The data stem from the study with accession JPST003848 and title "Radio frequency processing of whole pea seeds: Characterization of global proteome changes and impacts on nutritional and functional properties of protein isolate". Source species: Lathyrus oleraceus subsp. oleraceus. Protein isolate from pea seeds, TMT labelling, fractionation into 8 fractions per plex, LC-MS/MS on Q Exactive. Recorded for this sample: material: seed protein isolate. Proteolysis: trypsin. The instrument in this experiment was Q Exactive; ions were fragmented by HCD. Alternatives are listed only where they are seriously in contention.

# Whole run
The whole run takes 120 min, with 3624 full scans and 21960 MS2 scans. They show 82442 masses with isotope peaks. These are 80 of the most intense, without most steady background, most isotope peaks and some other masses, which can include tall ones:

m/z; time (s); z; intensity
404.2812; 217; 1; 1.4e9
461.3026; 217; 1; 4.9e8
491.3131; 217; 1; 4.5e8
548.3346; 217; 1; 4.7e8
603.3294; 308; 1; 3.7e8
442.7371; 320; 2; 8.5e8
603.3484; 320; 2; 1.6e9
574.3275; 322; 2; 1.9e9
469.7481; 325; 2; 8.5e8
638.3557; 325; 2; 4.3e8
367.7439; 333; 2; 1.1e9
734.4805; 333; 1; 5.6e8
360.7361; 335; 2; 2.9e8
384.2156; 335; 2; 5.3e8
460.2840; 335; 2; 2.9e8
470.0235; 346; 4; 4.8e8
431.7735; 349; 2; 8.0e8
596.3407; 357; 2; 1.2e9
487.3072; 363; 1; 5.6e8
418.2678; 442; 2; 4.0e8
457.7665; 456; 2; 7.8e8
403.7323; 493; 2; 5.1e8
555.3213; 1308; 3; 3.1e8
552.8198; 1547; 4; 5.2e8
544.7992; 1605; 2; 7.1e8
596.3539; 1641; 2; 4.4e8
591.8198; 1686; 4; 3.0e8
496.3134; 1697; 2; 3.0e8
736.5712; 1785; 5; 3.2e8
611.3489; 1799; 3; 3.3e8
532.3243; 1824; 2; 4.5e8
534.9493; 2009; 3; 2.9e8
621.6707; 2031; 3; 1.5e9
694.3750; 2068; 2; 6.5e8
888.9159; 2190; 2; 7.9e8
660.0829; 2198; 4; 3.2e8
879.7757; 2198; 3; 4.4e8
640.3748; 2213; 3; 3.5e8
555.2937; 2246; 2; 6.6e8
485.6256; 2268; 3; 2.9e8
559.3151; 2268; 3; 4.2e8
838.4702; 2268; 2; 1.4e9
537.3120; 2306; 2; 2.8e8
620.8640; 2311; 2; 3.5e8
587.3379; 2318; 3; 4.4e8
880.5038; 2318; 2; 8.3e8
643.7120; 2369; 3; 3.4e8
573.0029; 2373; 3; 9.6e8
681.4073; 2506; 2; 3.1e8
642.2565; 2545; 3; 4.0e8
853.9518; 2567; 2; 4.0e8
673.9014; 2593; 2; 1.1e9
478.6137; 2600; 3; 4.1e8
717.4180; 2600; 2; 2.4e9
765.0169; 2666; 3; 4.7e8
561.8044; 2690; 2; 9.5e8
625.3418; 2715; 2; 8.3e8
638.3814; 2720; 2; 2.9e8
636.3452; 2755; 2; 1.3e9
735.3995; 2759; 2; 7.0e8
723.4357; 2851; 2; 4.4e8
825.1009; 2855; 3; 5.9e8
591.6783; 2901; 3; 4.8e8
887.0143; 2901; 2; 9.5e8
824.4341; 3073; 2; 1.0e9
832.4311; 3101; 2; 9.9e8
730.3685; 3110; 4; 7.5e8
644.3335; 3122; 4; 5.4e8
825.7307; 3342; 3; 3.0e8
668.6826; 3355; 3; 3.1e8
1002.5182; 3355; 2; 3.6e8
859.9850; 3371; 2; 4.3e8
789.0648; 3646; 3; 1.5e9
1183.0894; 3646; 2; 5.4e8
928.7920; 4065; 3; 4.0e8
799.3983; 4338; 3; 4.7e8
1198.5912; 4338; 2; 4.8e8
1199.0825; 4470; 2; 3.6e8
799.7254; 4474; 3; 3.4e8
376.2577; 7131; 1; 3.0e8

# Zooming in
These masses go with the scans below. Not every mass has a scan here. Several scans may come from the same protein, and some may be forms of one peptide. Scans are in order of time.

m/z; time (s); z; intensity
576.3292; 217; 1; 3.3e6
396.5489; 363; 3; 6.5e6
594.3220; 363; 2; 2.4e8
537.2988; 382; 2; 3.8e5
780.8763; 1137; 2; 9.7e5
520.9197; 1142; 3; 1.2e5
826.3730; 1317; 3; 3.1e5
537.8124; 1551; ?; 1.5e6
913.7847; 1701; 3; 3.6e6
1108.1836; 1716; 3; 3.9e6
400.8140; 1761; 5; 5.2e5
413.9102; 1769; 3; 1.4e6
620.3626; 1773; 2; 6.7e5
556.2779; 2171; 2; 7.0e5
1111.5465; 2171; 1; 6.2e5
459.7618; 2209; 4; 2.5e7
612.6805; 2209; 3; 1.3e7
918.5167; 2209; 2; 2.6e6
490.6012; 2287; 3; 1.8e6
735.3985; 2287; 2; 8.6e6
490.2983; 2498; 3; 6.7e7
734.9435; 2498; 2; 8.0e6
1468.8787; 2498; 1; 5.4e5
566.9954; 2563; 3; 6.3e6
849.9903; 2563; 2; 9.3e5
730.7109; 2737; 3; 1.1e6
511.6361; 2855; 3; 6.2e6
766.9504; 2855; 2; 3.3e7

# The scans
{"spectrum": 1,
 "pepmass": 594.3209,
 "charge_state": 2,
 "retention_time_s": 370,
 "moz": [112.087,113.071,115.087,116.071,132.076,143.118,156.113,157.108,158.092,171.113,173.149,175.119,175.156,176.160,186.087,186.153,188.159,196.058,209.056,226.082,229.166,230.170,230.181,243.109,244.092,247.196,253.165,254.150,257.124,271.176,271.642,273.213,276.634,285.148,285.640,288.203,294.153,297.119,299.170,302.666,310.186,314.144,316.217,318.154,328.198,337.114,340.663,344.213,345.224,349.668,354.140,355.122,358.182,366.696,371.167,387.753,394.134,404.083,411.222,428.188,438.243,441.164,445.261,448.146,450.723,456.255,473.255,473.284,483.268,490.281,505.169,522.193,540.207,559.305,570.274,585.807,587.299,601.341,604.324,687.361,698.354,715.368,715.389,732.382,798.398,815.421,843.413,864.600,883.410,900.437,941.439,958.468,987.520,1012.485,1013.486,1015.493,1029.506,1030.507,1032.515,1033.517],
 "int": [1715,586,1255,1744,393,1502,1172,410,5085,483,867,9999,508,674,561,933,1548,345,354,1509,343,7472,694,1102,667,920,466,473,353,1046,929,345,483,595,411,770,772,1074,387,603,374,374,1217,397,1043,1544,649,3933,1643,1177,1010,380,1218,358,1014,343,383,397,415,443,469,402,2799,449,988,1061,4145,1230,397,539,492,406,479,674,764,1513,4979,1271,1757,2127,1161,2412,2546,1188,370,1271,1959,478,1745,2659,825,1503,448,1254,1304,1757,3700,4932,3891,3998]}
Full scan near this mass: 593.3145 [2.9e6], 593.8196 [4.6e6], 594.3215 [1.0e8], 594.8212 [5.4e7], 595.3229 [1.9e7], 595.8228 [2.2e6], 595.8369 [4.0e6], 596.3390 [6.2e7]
Peptide: [TMT6plex]-NENQQGLR, almost certain
Protein: Cupin type-1 domain-containing protein (KIW84_050650, A0A9D5AEW2)
Interpreted peaks:
112.087,imm(R-NH3)
143.118,internal GL-CO
157.108,y1-H2O
158.092,y1-NH3
171.113,internal GL
175.119,y1
186.087,internal QG
226.082,internal EN-H2O
230.170,tag ion
243.109,internal NQ
244.092,internal EN
257.124,internal QQ
271.176,y2-NH3
288.203,y2
299.170,internal QGL
314.144,internal QQG
316.217,a1
328.198,y3-NH3
344.213,b1
345.224,y3
371.167,internal NQQ
428.188,internal NQQG
445.261,a2
456.255,y4-NH3
473.255,b2
473.284,y4
559.305,a3
570.274,b3-NH3
585.807,prec-NH3^2
587.299,b3
601.341,y5
698.354,y6-NH3
715.389,y6
815.421,a5
843.413,b5
883.410,b6-NH3
900.437,b6

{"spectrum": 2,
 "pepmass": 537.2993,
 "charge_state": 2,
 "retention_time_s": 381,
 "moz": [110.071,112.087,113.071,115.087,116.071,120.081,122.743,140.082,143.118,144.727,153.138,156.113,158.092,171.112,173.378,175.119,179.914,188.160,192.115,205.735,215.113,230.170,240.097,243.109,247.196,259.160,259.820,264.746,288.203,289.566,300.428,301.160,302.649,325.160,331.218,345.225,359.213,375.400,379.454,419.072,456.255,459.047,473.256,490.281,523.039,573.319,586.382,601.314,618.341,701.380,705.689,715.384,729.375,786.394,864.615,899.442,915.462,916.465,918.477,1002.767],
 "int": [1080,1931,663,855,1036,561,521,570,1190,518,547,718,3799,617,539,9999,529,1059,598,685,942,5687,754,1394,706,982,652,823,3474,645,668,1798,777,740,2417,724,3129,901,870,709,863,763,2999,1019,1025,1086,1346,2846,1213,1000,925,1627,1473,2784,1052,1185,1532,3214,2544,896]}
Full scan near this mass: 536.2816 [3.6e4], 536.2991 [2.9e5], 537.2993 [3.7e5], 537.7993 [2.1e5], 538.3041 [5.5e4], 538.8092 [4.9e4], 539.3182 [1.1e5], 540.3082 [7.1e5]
Compared with scan 1, this peptide measures about 114.04 Da lighter. Shared peaks include that scan's y1, y2, y3 and y6. Shifted by that mass: that scan's b2 to 359.213 (b1 here), b3 to 473.256 (b2 here), b5 to 729.375 (b4 here), b6 to 786.394 (b5 here).
Peptide: [TMT6plex]-ENQQGLR, almost certain
Protein: Cupin type-1 domain-containing protein (KIW84_050650, A0A9D5AEW2)
Interpreted peaks:
112.087,imm(R-NH3)
143.118,internal GL-CO
158.092,y1-NH3
171.112,internal GL
175.119,y1
215.113,internal NQ-CO
230.170,tag ion
243.109,internal NQ
288.203,y2
331.218,a1
345.225,y3
359.213,b1
456.255,y4-NH3
473.256,b2
573.319,a3
601.314,b3
701.380,a4
715.384,y6
729.375,b4
786.394,b5

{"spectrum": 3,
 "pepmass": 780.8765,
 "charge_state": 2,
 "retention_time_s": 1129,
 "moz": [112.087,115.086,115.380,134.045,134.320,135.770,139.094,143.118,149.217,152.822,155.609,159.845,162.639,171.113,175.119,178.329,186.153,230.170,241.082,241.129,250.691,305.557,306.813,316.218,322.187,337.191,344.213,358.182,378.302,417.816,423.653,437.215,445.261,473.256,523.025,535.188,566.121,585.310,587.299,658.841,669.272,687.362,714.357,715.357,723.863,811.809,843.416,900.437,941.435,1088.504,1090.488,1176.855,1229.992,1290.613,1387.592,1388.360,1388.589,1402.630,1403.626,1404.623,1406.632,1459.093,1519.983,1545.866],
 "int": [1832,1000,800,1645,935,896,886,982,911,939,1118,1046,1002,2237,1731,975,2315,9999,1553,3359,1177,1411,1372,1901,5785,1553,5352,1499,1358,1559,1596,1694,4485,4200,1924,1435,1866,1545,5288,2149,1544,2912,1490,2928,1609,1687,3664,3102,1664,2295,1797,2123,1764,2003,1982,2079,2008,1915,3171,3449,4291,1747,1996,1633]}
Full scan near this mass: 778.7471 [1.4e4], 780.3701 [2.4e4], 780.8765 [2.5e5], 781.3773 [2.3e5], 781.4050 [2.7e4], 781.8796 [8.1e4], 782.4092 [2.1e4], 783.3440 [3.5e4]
Relative to scan 1, the neutral mass is about 373.11 Da heavier. The peaks in common include scan 1's b1, b2, b3, b5 and b6. Shifted by that mass: that scan's y6 to 1088.504 (y9 here).
Peptide: [TMT6plex]-NENQQGLREED, almost certain
Protein: Cupin type-1 domain-containing protein (KIW84_050650, A0A9D5AEW2)
Interpreted peaks:
112.087,imm(R-NH3)
134.045,y1
230.170,tag ion
316.218,a1
344.213,b1
445.261,a2
473.256,b2
585.310,b8^2
587.299,b3
687.362,a4
714.357,b10^2
715.357,b4
843.416,b5
900.437,b6
1088.504,y9

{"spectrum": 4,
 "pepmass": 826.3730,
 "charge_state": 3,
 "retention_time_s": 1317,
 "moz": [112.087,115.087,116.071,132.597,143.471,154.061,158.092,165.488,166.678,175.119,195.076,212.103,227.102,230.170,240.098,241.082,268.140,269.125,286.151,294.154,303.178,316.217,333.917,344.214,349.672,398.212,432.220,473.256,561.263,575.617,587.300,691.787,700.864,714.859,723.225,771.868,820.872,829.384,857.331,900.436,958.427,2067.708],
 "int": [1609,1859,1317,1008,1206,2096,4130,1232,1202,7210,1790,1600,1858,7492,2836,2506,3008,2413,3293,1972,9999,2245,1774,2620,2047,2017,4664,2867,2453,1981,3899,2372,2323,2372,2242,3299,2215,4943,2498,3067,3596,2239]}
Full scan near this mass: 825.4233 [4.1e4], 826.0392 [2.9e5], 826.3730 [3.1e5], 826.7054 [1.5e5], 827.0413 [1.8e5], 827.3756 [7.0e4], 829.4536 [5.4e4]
Peptide: [TMT6plex]-NENQQGLREEDDEEEEQR picked at isotope +1, almost certain
Protein: Cupin type-1 domain-containing protein (KIW84_050650, A0A9D5AEW2)
Interpreted peaks:
112.087,imm(R-NH3)
158.092,y1-NH3
175.119,y1
230.170,tag ion
286.151,y2-NH3
303.178,y2
316.217,a1
344.214,b1
432.220,y3
473.256,b2
561.263,y4
587.300,b3
771.868,b11^2
820.872,b12-NH3^2
829.384,b12^2
900.436,b6
958.427,b14^2

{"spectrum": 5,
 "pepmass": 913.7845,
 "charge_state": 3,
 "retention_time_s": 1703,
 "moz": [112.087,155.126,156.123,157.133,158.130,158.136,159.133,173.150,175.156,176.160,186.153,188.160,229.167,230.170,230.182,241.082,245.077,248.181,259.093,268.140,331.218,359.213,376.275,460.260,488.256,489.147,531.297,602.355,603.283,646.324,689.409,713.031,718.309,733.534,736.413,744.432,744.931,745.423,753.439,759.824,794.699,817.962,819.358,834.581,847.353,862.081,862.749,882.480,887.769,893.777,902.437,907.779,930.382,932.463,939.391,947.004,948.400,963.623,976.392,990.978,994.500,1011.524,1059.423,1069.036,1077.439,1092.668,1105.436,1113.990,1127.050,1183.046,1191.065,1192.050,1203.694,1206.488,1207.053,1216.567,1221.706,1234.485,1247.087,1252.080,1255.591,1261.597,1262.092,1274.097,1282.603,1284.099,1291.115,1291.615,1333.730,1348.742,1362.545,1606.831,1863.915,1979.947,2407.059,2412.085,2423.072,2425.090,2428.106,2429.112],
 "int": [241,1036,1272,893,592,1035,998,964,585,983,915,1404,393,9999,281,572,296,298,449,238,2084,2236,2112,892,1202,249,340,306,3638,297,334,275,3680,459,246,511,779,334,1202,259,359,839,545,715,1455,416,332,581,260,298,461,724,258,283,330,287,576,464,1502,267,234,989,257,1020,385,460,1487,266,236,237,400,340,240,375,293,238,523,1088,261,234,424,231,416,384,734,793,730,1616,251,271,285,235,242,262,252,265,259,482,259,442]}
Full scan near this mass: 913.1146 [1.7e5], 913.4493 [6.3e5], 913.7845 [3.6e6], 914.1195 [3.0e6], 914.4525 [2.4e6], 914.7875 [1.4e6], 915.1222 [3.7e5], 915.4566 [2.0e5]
Peptide: [TMT6plex]-EEDDEEEEQREEETK[TMT6plex]K[TMT6plex], almost certain
Protein: Cupin type-1 domain-containing protein (KIW84_050650, A0A9D5AEW2)
Interpreted peaks:
112.087,imm(R-NH3)
230.170,tag ion
241.082,internal EE-H2O
245.077,internal ED
259.093,internal EE
331.218,a1
359.213,b1
376.275,y1
460.260,a2
488.256,b2
489.147,internal EDDE
602.355,y6-H2O^2
603.283,b3
689.409,y7^2
713.031,y13^3
718.309,b4
733.534,y2
744.432,y8-H2O^2
744.931,y8-NH3^2
753.439,y8^2
759.824,b10^2
817.962,y9^2
819.358,a5
834.581,y3
847.353,b5
882.480,y10^2
907.779,prec-H2O^3
947.004,y11^2
948.400,a6
963.623,y4
976.392,b6
1011.524,y12^2
1069.036,y13^2
1077.439,a7
1092.668,y5
1105.436,b7
1191.065,y15^2
1203.694,y6-H2O
1206.488,a8
1221.706,y6
1234.485,b8
1362.545,b9

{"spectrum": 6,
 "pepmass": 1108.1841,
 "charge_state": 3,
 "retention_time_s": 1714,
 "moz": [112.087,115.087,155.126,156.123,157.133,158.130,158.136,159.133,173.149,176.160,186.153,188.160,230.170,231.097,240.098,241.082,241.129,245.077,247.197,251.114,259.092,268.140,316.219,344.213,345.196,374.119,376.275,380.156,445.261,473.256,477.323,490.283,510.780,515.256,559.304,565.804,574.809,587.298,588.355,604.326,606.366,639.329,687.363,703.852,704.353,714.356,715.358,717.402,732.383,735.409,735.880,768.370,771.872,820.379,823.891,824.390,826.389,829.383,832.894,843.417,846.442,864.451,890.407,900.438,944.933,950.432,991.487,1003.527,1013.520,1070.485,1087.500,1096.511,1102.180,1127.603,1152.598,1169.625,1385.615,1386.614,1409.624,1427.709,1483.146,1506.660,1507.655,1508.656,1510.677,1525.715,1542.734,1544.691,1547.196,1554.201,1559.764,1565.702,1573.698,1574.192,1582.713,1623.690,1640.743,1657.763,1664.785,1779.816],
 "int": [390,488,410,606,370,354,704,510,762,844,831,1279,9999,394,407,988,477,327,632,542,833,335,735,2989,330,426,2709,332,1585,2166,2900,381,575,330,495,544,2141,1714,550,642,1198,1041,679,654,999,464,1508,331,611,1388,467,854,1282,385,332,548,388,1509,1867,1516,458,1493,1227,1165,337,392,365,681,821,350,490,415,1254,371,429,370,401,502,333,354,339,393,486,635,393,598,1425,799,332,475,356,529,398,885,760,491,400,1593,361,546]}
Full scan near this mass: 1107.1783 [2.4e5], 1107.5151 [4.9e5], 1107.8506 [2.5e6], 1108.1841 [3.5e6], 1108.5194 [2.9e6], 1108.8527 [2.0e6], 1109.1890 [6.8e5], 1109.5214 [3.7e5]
Peptide: [TMT6plex]-NENQQGLREEDDEEEEQREEETK[TMT6plex] picked at isotope +1, almost certain
Protein: Cupin type-1 domain-containing protein (KIW84_050650, A0A9D5AEW2)
Interpreted peaks:
112.087,imm(R-NH3)
230.170,tag ion
231.097,internal ET
241.082,internal EE-H2O
245.077,internal ED
259.092,internal EE
316.219,a1
344.213,b1
374.119,internal EED
376.275,y1
445.261,a2
473.256,b2
477.323,y2
510.780,y6^2
559.304,a3
565.804,y7-H2O^2
574.809,y7^2
587.298,b3
588.355,y3-H2O
606.366,y3
639.329,y8^2
687.363,a4
703.852,y9^2
704.353,y9^2 13C
714.356,b10^2
715.358,b4
717.402,y4-H2O
735.409,y4
768.370,y10^2
771.872,b11^2
820.379,b12-H2O^2
823.891,y11-H2O^2
824.390,y11-H2O^2 13C
826.389,b5-NH3
829.383,b12^2
832.894,y11^2
843.417,b5
846.442,y5-H2O
864.451,y5
890.407,y12^2
900.438,b6
950.432,y21^3
1003.527,y6-NH3
1013.520,b7
1102.180,prec-NH3^3
1152.598,b8-NH3
1169.625,b8
1427.709,b10
1525.715,b11-NH3
1542.734,b11
1640.743,b12-NH3
1657.763,b12
1664.785,y11
1779.816,y12

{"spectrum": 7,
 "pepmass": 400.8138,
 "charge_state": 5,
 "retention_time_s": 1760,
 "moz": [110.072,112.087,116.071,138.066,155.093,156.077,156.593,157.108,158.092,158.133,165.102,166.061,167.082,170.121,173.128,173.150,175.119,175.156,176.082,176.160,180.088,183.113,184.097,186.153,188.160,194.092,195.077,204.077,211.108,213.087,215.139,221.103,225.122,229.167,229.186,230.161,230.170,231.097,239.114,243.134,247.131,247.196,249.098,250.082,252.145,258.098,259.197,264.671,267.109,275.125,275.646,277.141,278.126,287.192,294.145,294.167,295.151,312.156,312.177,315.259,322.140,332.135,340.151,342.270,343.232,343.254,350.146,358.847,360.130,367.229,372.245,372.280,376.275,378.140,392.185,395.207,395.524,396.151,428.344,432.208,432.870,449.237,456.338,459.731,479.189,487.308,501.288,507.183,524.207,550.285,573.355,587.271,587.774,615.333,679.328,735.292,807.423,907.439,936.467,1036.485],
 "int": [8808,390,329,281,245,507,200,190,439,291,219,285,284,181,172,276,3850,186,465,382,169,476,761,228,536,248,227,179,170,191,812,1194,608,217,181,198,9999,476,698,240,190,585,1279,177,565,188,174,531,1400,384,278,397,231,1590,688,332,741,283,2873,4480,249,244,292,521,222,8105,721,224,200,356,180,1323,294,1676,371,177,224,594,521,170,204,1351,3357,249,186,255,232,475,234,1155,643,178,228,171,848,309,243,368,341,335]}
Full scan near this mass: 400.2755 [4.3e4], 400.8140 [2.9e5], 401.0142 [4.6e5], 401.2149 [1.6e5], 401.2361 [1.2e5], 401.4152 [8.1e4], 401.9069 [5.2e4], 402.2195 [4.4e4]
Peptide: [TMT6plex]-ILLEEHEK[Succinyl]ETHHR, more likely than not
Protein: Cupin type-1 domain-containing protein (KIW84_050650, A0A9D5AEW2), if the peptide is right
Interpreted peaks:
110.072,imm(H)
112.087,imm(R-NH3)
156.593,y2^2
157.108,y1-H2O
158.092,y1-NH3
175.119,y1
184.097,y4^3
213.087,internal ET-H2O
215.139,internal LE-CO
221.103,internal TH-H2O
225.122,y3^2
230.170,tag ion
231.097,internal ET
239.114,internal TH
243.134,internal LE
247.131,internal HH-CO
249.098,internal EH-H2O
267.109,internal EH
275.125,internal HH
275.646,y4^2
294.167,y2-H2O
295.151,y2-NH3
312.177,y2
315.259,a1
343.254,b1
378.140,internal EEH-H2O
396.151,internal EEH
428.344,a2
432.208,y3-NH3
449.237,y3
456.338,b2
550.285,y4
587.271,y8^2
587.774,y8^2 13C
679.328,y5
907.439,y6
1036.485,y7

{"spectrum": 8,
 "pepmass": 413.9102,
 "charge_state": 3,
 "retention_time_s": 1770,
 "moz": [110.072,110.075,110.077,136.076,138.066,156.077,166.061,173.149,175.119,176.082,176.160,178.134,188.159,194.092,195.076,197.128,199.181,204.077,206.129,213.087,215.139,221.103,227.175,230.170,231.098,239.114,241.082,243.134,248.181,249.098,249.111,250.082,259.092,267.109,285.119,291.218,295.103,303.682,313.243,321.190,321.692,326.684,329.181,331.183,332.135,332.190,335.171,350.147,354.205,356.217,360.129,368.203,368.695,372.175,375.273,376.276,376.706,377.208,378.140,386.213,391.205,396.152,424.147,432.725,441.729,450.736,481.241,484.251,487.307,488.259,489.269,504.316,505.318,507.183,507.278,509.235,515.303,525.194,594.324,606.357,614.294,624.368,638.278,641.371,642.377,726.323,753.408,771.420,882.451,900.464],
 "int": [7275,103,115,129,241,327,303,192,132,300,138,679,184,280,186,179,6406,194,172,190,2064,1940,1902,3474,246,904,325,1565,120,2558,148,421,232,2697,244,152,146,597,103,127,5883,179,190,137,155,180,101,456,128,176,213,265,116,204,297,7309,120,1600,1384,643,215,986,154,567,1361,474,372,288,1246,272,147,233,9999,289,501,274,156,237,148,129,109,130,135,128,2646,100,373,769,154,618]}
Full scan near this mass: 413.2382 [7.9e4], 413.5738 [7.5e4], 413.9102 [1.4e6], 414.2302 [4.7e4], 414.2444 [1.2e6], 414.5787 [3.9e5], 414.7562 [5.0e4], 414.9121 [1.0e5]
Peptide: ILLEEHEK[TMT6plex], almost certain
Protein: Cupin type-1 domain-containing protein (KIW84_050650, A0A9D5AEW2)
Interpreted peaks:
110.072,imm(H)
199.181,a2
215.139,internal LE-CO
227.175,b2
230.170,tag ion
231.098,internal EE-CO
239.114,internal EH-CO
241.082,internal EE-H2O
243.134,internal LE
249.098,internal EH-H2O
259.092,internal EE
267.109,internal EH
321.692,y3^2
356.217,internal LLE
368.203,b6^2
372.175,internal LEE
376.276,y1
377.208,y4-H2O^2
378.140,internal EEH-H2O
386.213,y4^2
396.152,internal EEH
432.725,b7^2
441.729,y5-H2O^2
450.736,y5^2
487.307,y2-H2O
505.318,y2
507.278,y6^2
509.235,internal LEEH
525.194,internal EEHE
624.368,y3-H2O
642.377,y3
753.408,y4-H2O
771.420,y4
882.451,y5-H2O
900.464,y5

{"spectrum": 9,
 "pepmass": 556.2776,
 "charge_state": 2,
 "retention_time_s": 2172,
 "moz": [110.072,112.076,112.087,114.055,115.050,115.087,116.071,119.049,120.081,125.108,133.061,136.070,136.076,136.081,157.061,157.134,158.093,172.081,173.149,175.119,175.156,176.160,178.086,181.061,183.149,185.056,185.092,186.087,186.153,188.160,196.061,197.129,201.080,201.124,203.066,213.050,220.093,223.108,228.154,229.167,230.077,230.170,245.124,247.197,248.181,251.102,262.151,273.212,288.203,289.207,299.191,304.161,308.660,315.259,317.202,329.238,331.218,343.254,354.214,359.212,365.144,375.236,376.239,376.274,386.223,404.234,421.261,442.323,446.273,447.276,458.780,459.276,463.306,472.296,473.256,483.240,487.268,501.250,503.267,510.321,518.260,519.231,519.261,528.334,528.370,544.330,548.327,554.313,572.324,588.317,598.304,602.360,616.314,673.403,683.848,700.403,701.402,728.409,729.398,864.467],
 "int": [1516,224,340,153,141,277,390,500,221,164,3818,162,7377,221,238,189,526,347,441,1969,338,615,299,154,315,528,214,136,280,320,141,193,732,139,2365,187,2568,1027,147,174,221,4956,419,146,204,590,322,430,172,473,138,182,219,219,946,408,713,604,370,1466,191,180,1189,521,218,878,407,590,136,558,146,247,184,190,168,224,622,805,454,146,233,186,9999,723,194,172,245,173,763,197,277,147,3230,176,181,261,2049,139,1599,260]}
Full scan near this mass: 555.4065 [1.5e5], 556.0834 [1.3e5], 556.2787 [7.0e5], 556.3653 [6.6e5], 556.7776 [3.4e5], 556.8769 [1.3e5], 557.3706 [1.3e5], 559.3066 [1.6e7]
Peptide: [TMT6plex]-SSDPIYSN, almost certain
Protein: Cupin type-1 domain-containing protein (KIW84_050650, A0A9D5AEW2)
Interpreted peaks:
115.050,y1-H2O
133.061,y1
136.076,imm(Y)
203.066,y2-NH3
220.093,y2
223.108,internal YS-CO
230.170,tag ion
251.102,internal YS
289.207,a1
317.202,b1
365.144,y3-H2O
376.239,a2
386.223,b2-H2O
404.234,b2
501.250,b3-H2O
519.261,b3
588.317,a4
598.304,b4-H2O
616.314,b4
701.402,a5
729.398,b5

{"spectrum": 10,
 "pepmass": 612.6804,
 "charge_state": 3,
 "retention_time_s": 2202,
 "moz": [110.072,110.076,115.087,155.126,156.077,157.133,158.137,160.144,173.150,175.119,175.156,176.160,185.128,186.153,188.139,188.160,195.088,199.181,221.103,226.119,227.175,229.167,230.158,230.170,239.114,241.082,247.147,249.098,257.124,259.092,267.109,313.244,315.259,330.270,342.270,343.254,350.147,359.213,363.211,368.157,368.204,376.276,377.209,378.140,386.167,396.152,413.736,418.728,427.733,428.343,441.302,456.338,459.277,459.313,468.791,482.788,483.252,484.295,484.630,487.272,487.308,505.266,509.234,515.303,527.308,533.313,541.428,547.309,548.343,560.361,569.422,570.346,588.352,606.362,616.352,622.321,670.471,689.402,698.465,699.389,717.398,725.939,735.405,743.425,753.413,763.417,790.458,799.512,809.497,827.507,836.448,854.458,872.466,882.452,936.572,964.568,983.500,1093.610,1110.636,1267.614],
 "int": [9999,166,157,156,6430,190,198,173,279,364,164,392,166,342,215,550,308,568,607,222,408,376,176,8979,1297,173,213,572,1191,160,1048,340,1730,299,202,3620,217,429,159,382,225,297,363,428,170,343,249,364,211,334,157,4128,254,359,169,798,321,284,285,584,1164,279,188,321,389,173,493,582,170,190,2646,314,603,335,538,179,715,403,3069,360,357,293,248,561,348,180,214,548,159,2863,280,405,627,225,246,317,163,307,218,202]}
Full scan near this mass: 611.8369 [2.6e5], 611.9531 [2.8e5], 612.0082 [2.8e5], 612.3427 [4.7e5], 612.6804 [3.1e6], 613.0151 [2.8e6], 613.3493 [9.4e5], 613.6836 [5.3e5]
Peptide: [TMT6plex]-ILLEEHEK[TMT6plex]ETH, almost certain
Protein: Cupin type-1 domain-containing protein (KIW84_050650, A0A9D5AEW2)
Interpreted peaks:
110.072,imm(H)
156.077,y1
199.181,internal LL-CO
227.175,internal LL
230.170,tag ion
239.114,y2-H2O
241.082,internal EE-H2O
249.098,internal EH-H2O
257.124,y2
259.092,internal EE
267.109,internal EH
315.259,a1
343.254,b1
363.211,y4-H2O^2
368.157,y3-H2O
378.140,internal EEH-H2O
386.167,y3
396.152,internal EEH
427.733,y5-H2O^2
428.343,a2
456.338,b2
459.313,internal EK[TMT6plex]-CO
482.788,b6^2
487.308,internal EK[TMT6plex]
505.266,y6^2
509.234,internal LEEH
541.428,a3
547.309,b7^2
569.422,b3
570.346,internal K[TMT6plex]ET-H2O
588.352,internal K[TMT6plex]ET
616.352,internal EK[TMT6plex]E
670.471,a4
698.465,b4
717.398,internal EK[TMT6plex]ET
725.939,b8^2
743.425,y4
753.413,internal EHEK[TMT6plex]
790.458,b9^2
799.512,a5
809.497,b5-H2O
827.507,b5
854.458,y5-H2O
872.466,y5
936.572,a6
964.568,b6
1093.610,b7
1267.614,y8

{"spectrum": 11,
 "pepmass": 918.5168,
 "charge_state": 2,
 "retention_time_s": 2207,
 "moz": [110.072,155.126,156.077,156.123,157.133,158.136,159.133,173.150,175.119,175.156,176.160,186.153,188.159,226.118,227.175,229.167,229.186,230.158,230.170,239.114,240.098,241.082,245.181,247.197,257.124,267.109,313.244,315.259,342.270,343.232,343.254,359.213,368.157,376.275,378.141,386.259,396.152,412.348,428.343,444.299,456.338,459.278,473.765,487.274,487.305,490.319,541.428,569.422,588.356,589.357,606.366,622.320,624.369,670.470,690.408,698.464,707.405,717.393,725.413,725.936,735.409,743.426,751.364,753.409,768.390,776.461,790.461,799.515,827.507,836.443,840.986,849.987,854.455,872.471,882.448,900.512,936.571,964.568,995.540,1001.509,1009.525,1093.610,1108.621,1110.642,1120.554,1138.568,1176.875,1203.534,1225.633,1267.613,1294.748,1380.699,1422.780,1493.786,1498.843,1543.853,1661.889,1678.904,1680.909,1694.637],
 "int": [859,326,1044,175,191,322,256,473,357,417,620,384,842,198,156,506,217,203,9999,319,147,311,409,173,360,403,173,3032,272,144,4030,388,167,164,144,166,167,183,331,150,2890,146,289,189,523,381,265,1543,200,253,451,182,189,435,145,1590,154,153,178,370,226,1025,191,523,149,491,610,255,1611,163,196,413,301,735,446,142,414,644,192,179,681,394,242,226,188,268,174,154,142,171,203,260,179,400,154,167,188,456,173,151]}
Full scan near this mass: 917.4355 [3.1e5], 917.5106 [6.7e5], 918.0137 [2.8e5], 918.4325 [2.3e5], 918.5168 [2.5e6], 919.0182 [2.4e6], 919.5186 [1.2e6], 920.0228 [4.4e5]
The same neutral mass as scan 10, at another charge and at about the same time. The peaks in common include that scan's b7, b8^2, b9^2, y1, y2, y4, y5 and y8.
Peptide: [TMT6plex]-ILLEEHEK[TMT6plex]ETH, almost certain
Protein: Cupin type-1 domain-containing protein (KIW84_050650, A0A9D5AEW2)
Interpreted peaks:
110.072,imm(H)
156.077,y1
227.175,internal LL
230.170,tag ion
239.114,y2-H2O
257.124,y2
267.109,internal EH
315.259,a1
343.254,b1
368.157,y3-H2O
378.141,internal EEH-H2O
396.152,internal EEH
428.343,a2
456.338,b2
487.305,internal EK[TMT6plex]
541.428,a3
569.422,b3
588.356,internal K[TMT6plex]ET
624.369,internal HEK[TMT6plex]
670.470,a4
698.464,b4
717.393,internal EK[TMT6plex]ET
725.413,y4-H2O
725.936,b8^2
743.426,y4
753.409,internal EHEK[TMT6plex]
790.461,b9^2
799.515,a5
827.507,b5
840.986,b10^2
854.455,y5-H2O
872.471,y5
936.571,a6
964.568,b6
1009.525,y6
1093.610,b7
1120.554,y7-H2O
1138.568,y7
1267.613,y8
1380.699,y9
1493.786,y10

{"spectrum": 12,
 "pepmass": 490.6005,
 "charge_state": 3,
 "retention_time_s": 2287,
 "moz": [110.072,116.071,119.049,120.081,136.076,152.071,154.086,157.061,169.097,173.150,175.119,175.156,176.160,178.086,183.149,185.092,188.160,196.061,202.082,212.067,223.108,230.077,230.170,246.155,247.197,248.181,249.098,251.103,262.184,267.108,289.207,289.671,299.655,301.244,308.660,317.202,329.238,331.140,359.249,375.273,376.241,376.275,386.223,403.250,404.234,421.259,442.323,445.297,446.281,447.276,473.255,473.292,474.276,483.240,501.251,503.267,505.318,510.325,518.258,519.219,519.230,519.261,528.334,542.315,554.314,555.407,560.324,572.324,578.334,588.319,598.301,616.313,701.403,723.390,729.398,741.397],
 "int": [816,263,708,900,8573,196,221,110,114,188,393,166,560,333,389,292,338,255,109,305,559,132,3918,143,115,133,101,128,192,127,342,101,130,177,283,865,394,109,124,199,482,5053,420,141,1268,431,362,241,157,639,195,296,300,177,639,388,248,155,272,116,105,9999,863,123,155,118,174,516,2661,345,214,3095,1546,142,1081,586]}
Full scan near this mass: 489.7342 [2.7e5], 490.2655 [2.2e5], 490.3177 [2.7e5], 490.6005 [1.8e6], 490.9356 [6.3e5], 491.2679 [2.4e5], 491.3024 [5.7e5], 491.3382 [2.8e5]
Relative to scan 9, this peptide measures about 358.24 Da heavier. Recurring here: that scan's b1, b2, b3, b4 and b5. Moved by the same mass: scan 9's y2 to 578.334 (y3 here).
Peptide: [TMT6plex]-SSDPIYSN[Deamidated]K[TMT6plex], almost certain
Protein: Cupin type-1 domain-containing protein (KIW84_050650, A0A9D5AEW2)
Interpreted peaks:
136.076,imm(Y)
223.108,internal YS-CO
230.170,tag ion
246.155,y2^2
251.103,internal YS
289.207,a1
289.671,y3^2
317.202,b1
359.249,y1-NH3
376.241,a2
376.275,y1
386.223,b2-H2O
404.234,b2
473.292,y2-H2O
474.276,y2-NH3
501.251,b3-H2O
519.261,b3
560.324,y3-H2O
578.334,y3
588.319,a4
598.301,b4-H2O
616.313,b4
701.403,a5
723.390,y4-H2O
729.398,b5
741.397,y4

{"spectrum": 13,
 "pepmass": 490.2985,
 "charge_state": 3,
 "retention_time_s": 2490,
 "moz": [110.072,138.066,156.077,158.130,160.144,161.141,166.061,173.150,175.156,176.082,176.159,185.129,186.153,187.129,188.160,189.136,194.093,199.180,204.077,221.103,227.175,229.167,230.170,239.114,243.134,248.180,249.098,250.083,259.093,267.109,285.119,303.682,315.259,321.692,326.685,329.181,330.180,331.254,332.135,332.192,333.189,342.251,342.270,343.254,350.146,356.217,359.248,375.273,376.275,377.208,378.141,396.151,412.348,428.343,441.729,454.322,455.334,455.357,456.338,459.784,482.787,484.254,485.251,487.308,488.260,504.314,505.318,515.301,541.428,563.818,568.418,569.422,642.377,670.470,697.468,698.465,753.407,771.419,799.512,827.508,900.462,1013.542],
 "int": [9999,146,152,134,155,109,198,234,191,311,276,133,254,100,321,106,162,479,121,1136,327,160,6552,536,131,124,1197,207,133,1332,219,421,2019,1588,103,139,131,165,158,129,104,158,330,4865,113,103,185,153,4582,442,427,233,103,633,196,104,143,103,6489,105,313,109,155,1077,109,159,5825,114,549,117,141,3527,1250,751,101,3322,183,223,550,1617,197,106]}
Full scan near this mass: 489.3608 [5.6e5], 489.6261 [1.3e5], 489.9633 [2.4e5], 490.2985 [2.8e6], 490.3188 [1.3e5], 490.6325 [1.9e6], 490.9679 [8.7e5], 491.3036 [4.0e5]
Compared with scan 8, the neutral mass is about 229.16 Da heavier. Shared peaks include scan 8's y1, y2, y3, y3^2, y4 and y5. Moved by the same mass, divided by the ion's charge: scan 8's b2 to 456.338, b6^2 to 482.787.
Peptide: [TMT6plex]-ILLEEHEK[TMT6plex], almost certain
Protein: Cupin type-1 domain-containing protein (KIW84_050650, A0A9D5AEW2)
Interpreted peaks:
110.072,imm(H)
199.180,internal LL-CO
227.175,internal LL
230.170,tag ion
239.114,internal EH-CO
243.134,internal LE
249.098,internal EH-H2O
259.093,internal EE
267.109,internal EH
315.259,a1
321.692,y3^2
343.254,b1
356.217,internal LLE
359.248,y1-NH3
376.275,y1
377.208,y4-H2O^2
378.141,internal EEH-H2O
396.151,internal EEH
428.343,a2
441.729,y5-H2O^2
456.338,b2
482.787,b6^2
487.308,y2-H2O
505.318,y2
541.428,a3
563.818,y7^2
569.422,b3
642.377,y3
670.470,a4
698.465,b4
753.407,y4-H2O
771.419,y4
799.512,a5
827.508,b5
900.462,y5
1013.542,y6

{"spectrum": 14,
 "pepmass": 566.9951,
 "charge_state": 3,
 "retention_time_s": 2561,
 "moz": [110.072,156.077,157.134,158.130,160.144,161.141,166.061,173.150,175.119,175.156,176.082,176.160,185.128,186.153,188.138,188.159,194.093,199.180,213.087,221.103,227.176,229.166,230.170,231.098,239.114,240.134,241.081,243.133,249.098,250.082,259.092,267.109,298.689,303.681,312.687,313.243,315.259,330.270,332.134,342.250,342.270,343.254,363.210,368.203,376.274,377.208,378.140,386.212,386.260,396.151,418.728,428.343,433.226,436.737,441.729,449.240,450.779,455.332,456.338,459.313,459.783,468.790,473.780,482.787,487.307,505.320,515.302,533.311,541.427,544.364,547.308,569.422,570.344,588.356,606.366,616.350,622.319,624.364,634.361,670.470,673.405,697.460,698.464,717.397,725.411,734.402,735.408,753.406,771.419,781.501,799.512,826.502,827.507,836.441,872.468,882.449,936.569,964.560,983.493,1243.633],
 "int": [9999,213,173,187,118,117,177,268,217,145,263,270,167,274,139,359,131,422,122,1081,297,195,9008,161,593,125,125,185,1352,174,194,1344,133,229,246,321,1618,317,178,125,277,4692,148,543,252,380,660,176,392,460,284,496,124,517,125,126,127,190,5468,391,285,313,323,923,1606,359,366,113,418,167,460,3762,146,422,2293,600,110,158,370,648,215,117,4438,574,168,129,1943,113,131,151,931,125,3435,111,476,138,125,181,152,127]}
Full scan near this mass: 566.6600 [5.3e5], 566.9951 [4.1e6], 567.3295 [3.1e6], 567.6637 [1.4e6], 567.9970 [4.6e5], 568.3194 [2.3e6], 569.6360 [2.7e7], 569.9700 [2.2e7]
Compared with scan 11, the neutral mass is about 137.06 Da lighter. Shared peaks include that scan's b1, b2, b3, b4, b5 and b6. Shifted by that mass: scan 11's y4 to 606.366 (y3 here), y5 to 735.408 (y4 here), y6 to 872.468 (y5 here), y9 to 1243.633 (y8 here).
Peptide: [TMT6plex]-ILLEEHEK[TMT6plex]ET, almost certain
Protein: Cupin type-1 domain-containing protein (KIW84_050650, A0A9D5AEW2)
Interpreted peaks:
110.072,imm(H)
199.180,internal LL-CO
227.176,internal LL
230.170,tag ion
231.098,y2-H2O
239.114,internal EH-CO
241.081,internal EE-H2O
243.133,internal LE
249.098,internal EH-H2O
259.092,internal EE
267.109,internal EH
315.259,a1
343.254,b1
378.140,internal EEH-H2O
396.151,internal EEH
428.343,a2
436.737,y5^2
456.338,b2
459.313,internal EK[TMT6plex]-CO
473.780,b6-H2O^2
482.787,b6^2
487.307,internal EK[TMT6plex]
541.427,a3
547.308,b7^2
569.422,b3
588.356,y3-H2O
606.366,y3
616.350,internal EK[TMT6plex]E
622.319,y8^2
624.364,internal HEK[TMT6plex]
670.470,a4
698.464,b4
717.397,y4-H2O
735.408,y4
753.406,internal EHEK[TMT6plex]
799.512,a5
827.507,b5
872.468,y5
936.569,a6
964.560,b6
983.493,y6-H2O
1243.633,y8

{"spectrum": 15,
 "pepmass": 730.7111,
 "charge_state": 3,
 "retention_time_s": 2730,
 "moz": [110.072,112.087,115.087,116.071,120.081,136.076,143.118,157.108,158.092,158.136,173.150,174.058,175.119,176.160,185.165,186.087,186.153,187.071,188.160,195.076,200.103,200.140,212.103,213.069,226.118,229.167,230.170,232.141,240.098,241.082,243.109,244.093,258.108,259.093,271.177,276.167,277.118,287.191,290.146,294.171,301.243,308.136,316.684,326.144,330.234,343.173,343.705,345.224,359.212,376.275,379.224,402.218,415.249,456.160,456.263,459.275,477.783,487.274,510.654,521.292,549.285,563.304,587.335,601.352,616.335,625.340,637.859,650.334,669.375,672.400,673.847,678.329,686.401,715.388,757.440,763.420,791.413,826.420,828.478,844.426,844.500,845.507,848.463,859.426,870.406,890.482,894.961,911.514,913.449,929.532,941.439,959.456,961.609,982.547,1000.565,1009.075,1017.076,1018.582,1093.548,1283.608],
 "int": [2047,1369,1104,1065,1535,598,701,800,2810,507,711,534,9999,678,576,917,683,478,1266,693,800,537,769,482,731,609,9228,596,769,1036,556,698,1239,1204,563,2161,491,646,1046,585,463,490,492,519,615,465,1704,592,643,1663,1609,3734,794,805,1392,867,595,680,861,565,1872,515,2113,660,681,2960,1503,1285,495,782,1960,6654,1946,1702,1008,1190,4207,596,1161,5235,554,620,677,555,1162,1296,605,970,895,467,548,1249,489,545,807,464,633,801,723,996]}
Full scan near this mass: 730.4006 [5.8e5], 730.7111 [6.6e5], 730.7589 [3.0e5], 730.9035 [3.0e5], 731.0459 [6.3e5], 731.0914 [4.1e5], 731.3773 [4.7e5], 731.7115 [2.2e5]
Compared with scan 1, the neutral mass is about 1002.48 Da heavier. Shared peaks include scan 1's y1, y3 and y6.
Peptide: [TMT6plex]-GDFELVGQRN[Deamidated]ENQQGLR, almost certain
Protein: Cupin type-1 domain-containing protein (KIW84_050650, A0A9D5AEW2)
Interpreted peaks:
112.087,imm(R-NH3)
120.081,imm(F)
157.108,y1-H2O
158.092,y1-NH3
175.119,y1
230.170,tag ion
271.177,y2-NH3
287.191,b1
345.224,y3
402.218,b2
521.292,a3
549.285,b3
616.335,b9^2
650.334,a4
673.847,b10^2
678.329,b4
715.388,y6
763.420,a5
791.413,b5
826.420,y7-H2O
844.426,y7
859.426,b13^2
890.482,b6
941.439,y8-H2O
959.456,y8
1283.608,y11-NH3

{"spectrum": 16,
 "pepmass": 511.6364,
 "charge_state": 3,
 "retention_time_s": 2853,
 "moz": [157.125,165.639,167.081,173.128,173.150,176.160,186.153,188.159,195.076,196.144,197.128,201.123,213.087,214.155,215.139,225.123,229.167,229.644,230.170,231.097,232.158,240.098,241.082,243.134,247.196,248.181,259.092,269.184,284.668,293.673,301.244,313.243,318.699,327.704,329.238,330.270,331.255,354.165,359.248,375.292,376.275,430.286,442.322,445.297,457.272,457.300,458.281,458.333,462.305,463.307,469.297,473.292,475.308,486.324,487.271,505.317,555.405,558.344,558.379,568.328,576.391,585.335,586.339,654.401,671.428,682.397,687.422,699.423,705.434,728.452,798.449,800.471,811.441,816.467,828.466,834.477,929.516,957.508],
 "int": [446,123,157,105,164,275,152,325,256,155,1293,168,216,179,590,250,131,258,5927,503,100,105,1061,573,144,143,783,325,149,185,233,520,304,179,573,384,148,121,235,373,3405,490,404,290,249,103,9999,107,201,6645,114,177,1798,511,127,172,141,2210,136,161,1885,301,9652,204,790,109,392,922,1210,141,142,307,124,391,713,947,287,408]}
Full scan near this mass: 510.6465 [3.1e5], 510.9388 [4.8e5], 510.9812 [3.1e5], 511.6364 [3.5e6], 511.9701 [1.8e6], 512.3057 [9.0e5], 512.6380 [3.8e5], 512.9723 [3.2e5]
Peptide: [TMT6plex]-K[Succinyl]QIEELSK[TMT6plex], highly likely
Protein: Cupin type-1 domain-containing protein (KIW84_050650, A0A9D5AEW2)
Interpreted peaks:
173.128,internal LS-CO
201.123,internal LS
215.139,internal IE-CO
225.123,internal IE-H2O
229.644,b1^2
230.170,tag ion
231.097,internal EE-CO
232.158,y2^2
241.082,internal EE-H2O
243.134,internal IE
259.092,internal EE
284.668,b2-H2O^2
293.673,b2^2
359.248,y1-NH3
376.275,y1
430.286,a1
445.297,y2-H2O
458.281,b1
463.307,y2
558.344,a2
558.379,y3-H2O
568.328,b2-H2O
576.391,y3
586.339,b2
671.428,a3
682.397,b3-NH3
687.422,y4-H2O
699.423,b3
705.434,y4
800.471,a4
811.441,b4-NH3
816.467,y5-H2O
828.466,b4
834.477,y5
929.516,a5
957.508,b5

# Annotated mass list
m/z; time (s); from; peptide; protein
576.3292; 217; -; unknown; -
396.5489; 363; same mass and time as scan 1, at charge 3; [TMT6plex]-NENQQGLR; Cupin type-1 domain-containing protein (A0A9D5AEW2)
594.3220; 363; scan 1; [TMT6plex]-NENQQGLR; Cupin type-1 domain-containing protein (A0A9D5AEW2)
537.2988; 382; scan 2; [TMT6plex]-ENQQGLR; Cupin type-1 domain-containing protein (A0A9D5AEW2)
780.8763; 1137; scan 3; [TMT6plex]-NENQQGLREED; Cupin type-1 domain-containing protein (A0A9D5AEW2)
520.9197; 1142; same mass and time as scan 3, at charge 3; [TMT6plex]-NENQQGLREED; Cupin type-1 domain-containing protein (A0A9D5AEW2)
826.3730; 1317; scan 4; [TMT6plex]-NENQQGLREEDDEEEEQR picked at isotope +1; Cupin type-1 domain-containing protein (A0A9D5AEW2)
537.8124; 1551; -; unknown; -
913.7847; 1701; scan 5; [TMT6plex]-EEDDEEEEQREEETK[TMT6plex]K[TMT6plex]; Cupin type-1 domain-containing protein (A0A9D5AEW2)
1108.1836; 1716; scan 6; [TMT6plex]-NENQQGLREEDDEEEEQREEETK[TMT6plex] picked at isotope +1; Cupin type-1 domain-containing protein (A0A9D5AEW2)
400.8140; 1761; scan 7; [TMT6plex]-ILLEEHEK[Succinyl]ETHHR (uncertain); Cupin type-1 domain-containing protein (A0A9D5AEW2), if the peptide is right
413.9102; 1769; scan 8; ILLEEHEK[TMT6plex]; Cupin type-1 domain-containing protein (A0A9D5AEW2)
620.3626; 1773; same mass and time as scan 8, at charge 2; ILLEEHEK[TMT6plex]; Cupin type-1 domain-containing protein (A0A9D5AEW2)
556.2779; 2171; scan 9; [TMT6plex]-SSDPIYSN; Cupin type-1 domain-containing protein (A0A9D5AEW2)
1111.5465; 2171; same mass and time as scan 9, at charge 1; [TMT6plex]-SSDPIYSN; Cupin type-1 domain-containing protein (A0A9D5AEW2)
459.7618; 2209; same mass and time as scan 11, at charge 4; [TMT6plex]-ILLEEHEK[TMT6plex]ETH; Cupin type-1 domain-containing protein (A0A9D5AEW2)
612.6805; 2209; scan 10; [TMT6plex]-ILLEEHEK[TMT6plex]ETH; Cupin type-1 domain-containing protein (A0A9D5AEW2)
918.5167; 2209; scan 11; [TMT6plex]-ILLEEHEK[TMT6plex]ETH; Cupin type-1 domain-containing protein (A0A9D5AEW2)
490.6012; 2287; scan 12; [TMT6plex]-SSDPIYSN[Deamidated]K[TMT6plex]; Cupin type-1 domain-containing protein (A0A9D5AEW2)
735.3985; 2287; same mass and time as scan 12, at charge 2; [TMT6plex]-SSDPIYSN[Deamidated]K[TMT6plex]; Cupin type-1 domain-containing protein (A0A9D5AEW2)
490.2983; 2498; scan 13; [TMT6plex]-ILLEEHEK[TMT6plex]; Cupin type-1 domain-containing protein (A0A9D5AEW2)
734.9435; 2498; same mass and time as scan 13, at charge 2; [TMT6plex]-ILLEEHEK[TMT6plex]; Cupin type-1 domain-containing protein (A0A9D5AEW2)
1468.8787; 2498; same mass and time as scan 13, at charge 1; [TMT6plex]-ILLEEHEK[TMT6plex]; Cupin type-1 domain-containing protein (A0A9D5AEW2)
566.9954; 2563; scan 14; [TMT6plex]-ILLEEHEK[TMT6plex]ET; Cupin type-1 domain-containing protein (A0A9D5AEW2)
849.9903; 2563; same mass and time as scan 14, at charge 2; [TMT6plex]-ILLEEHEK[TMT6plex]ET; Cupin type-1 domain-containing protein (A0A9D5AEW2)
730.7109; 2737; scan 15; [TMT6plex]-GDFELVGQRN[Deamidated]ENQQGLR; Cupin type-1 domain-containing protein (A0A9D5AEW2)
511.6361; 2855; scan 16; [TMT6plex]-K[Succinyl]QIEELSK[TMT6plex]; Cupin type-1 domain-containing protein (A0A9D5AEW2)
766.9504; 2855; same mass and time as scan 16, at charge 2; [TMT6plex]-K[Succinyl]QIEELSK[TMT6plex]; Cupin type-1 domain-containing protein (A0A9D5AEW2)

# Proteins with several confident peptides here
- Scans 1, 2, 3, 4, 5, 6, 8, 9, 10, 11, 12, 13, 14, 15 and 16: 13 peptides of Cupin type-1 domain-containing protein (KIW84_050650, A0A9D5AEW2). These scans cover residues 196-206, 230-237, 258-266 and 318-350 of its 463 residues. Scan 7 may belong here too.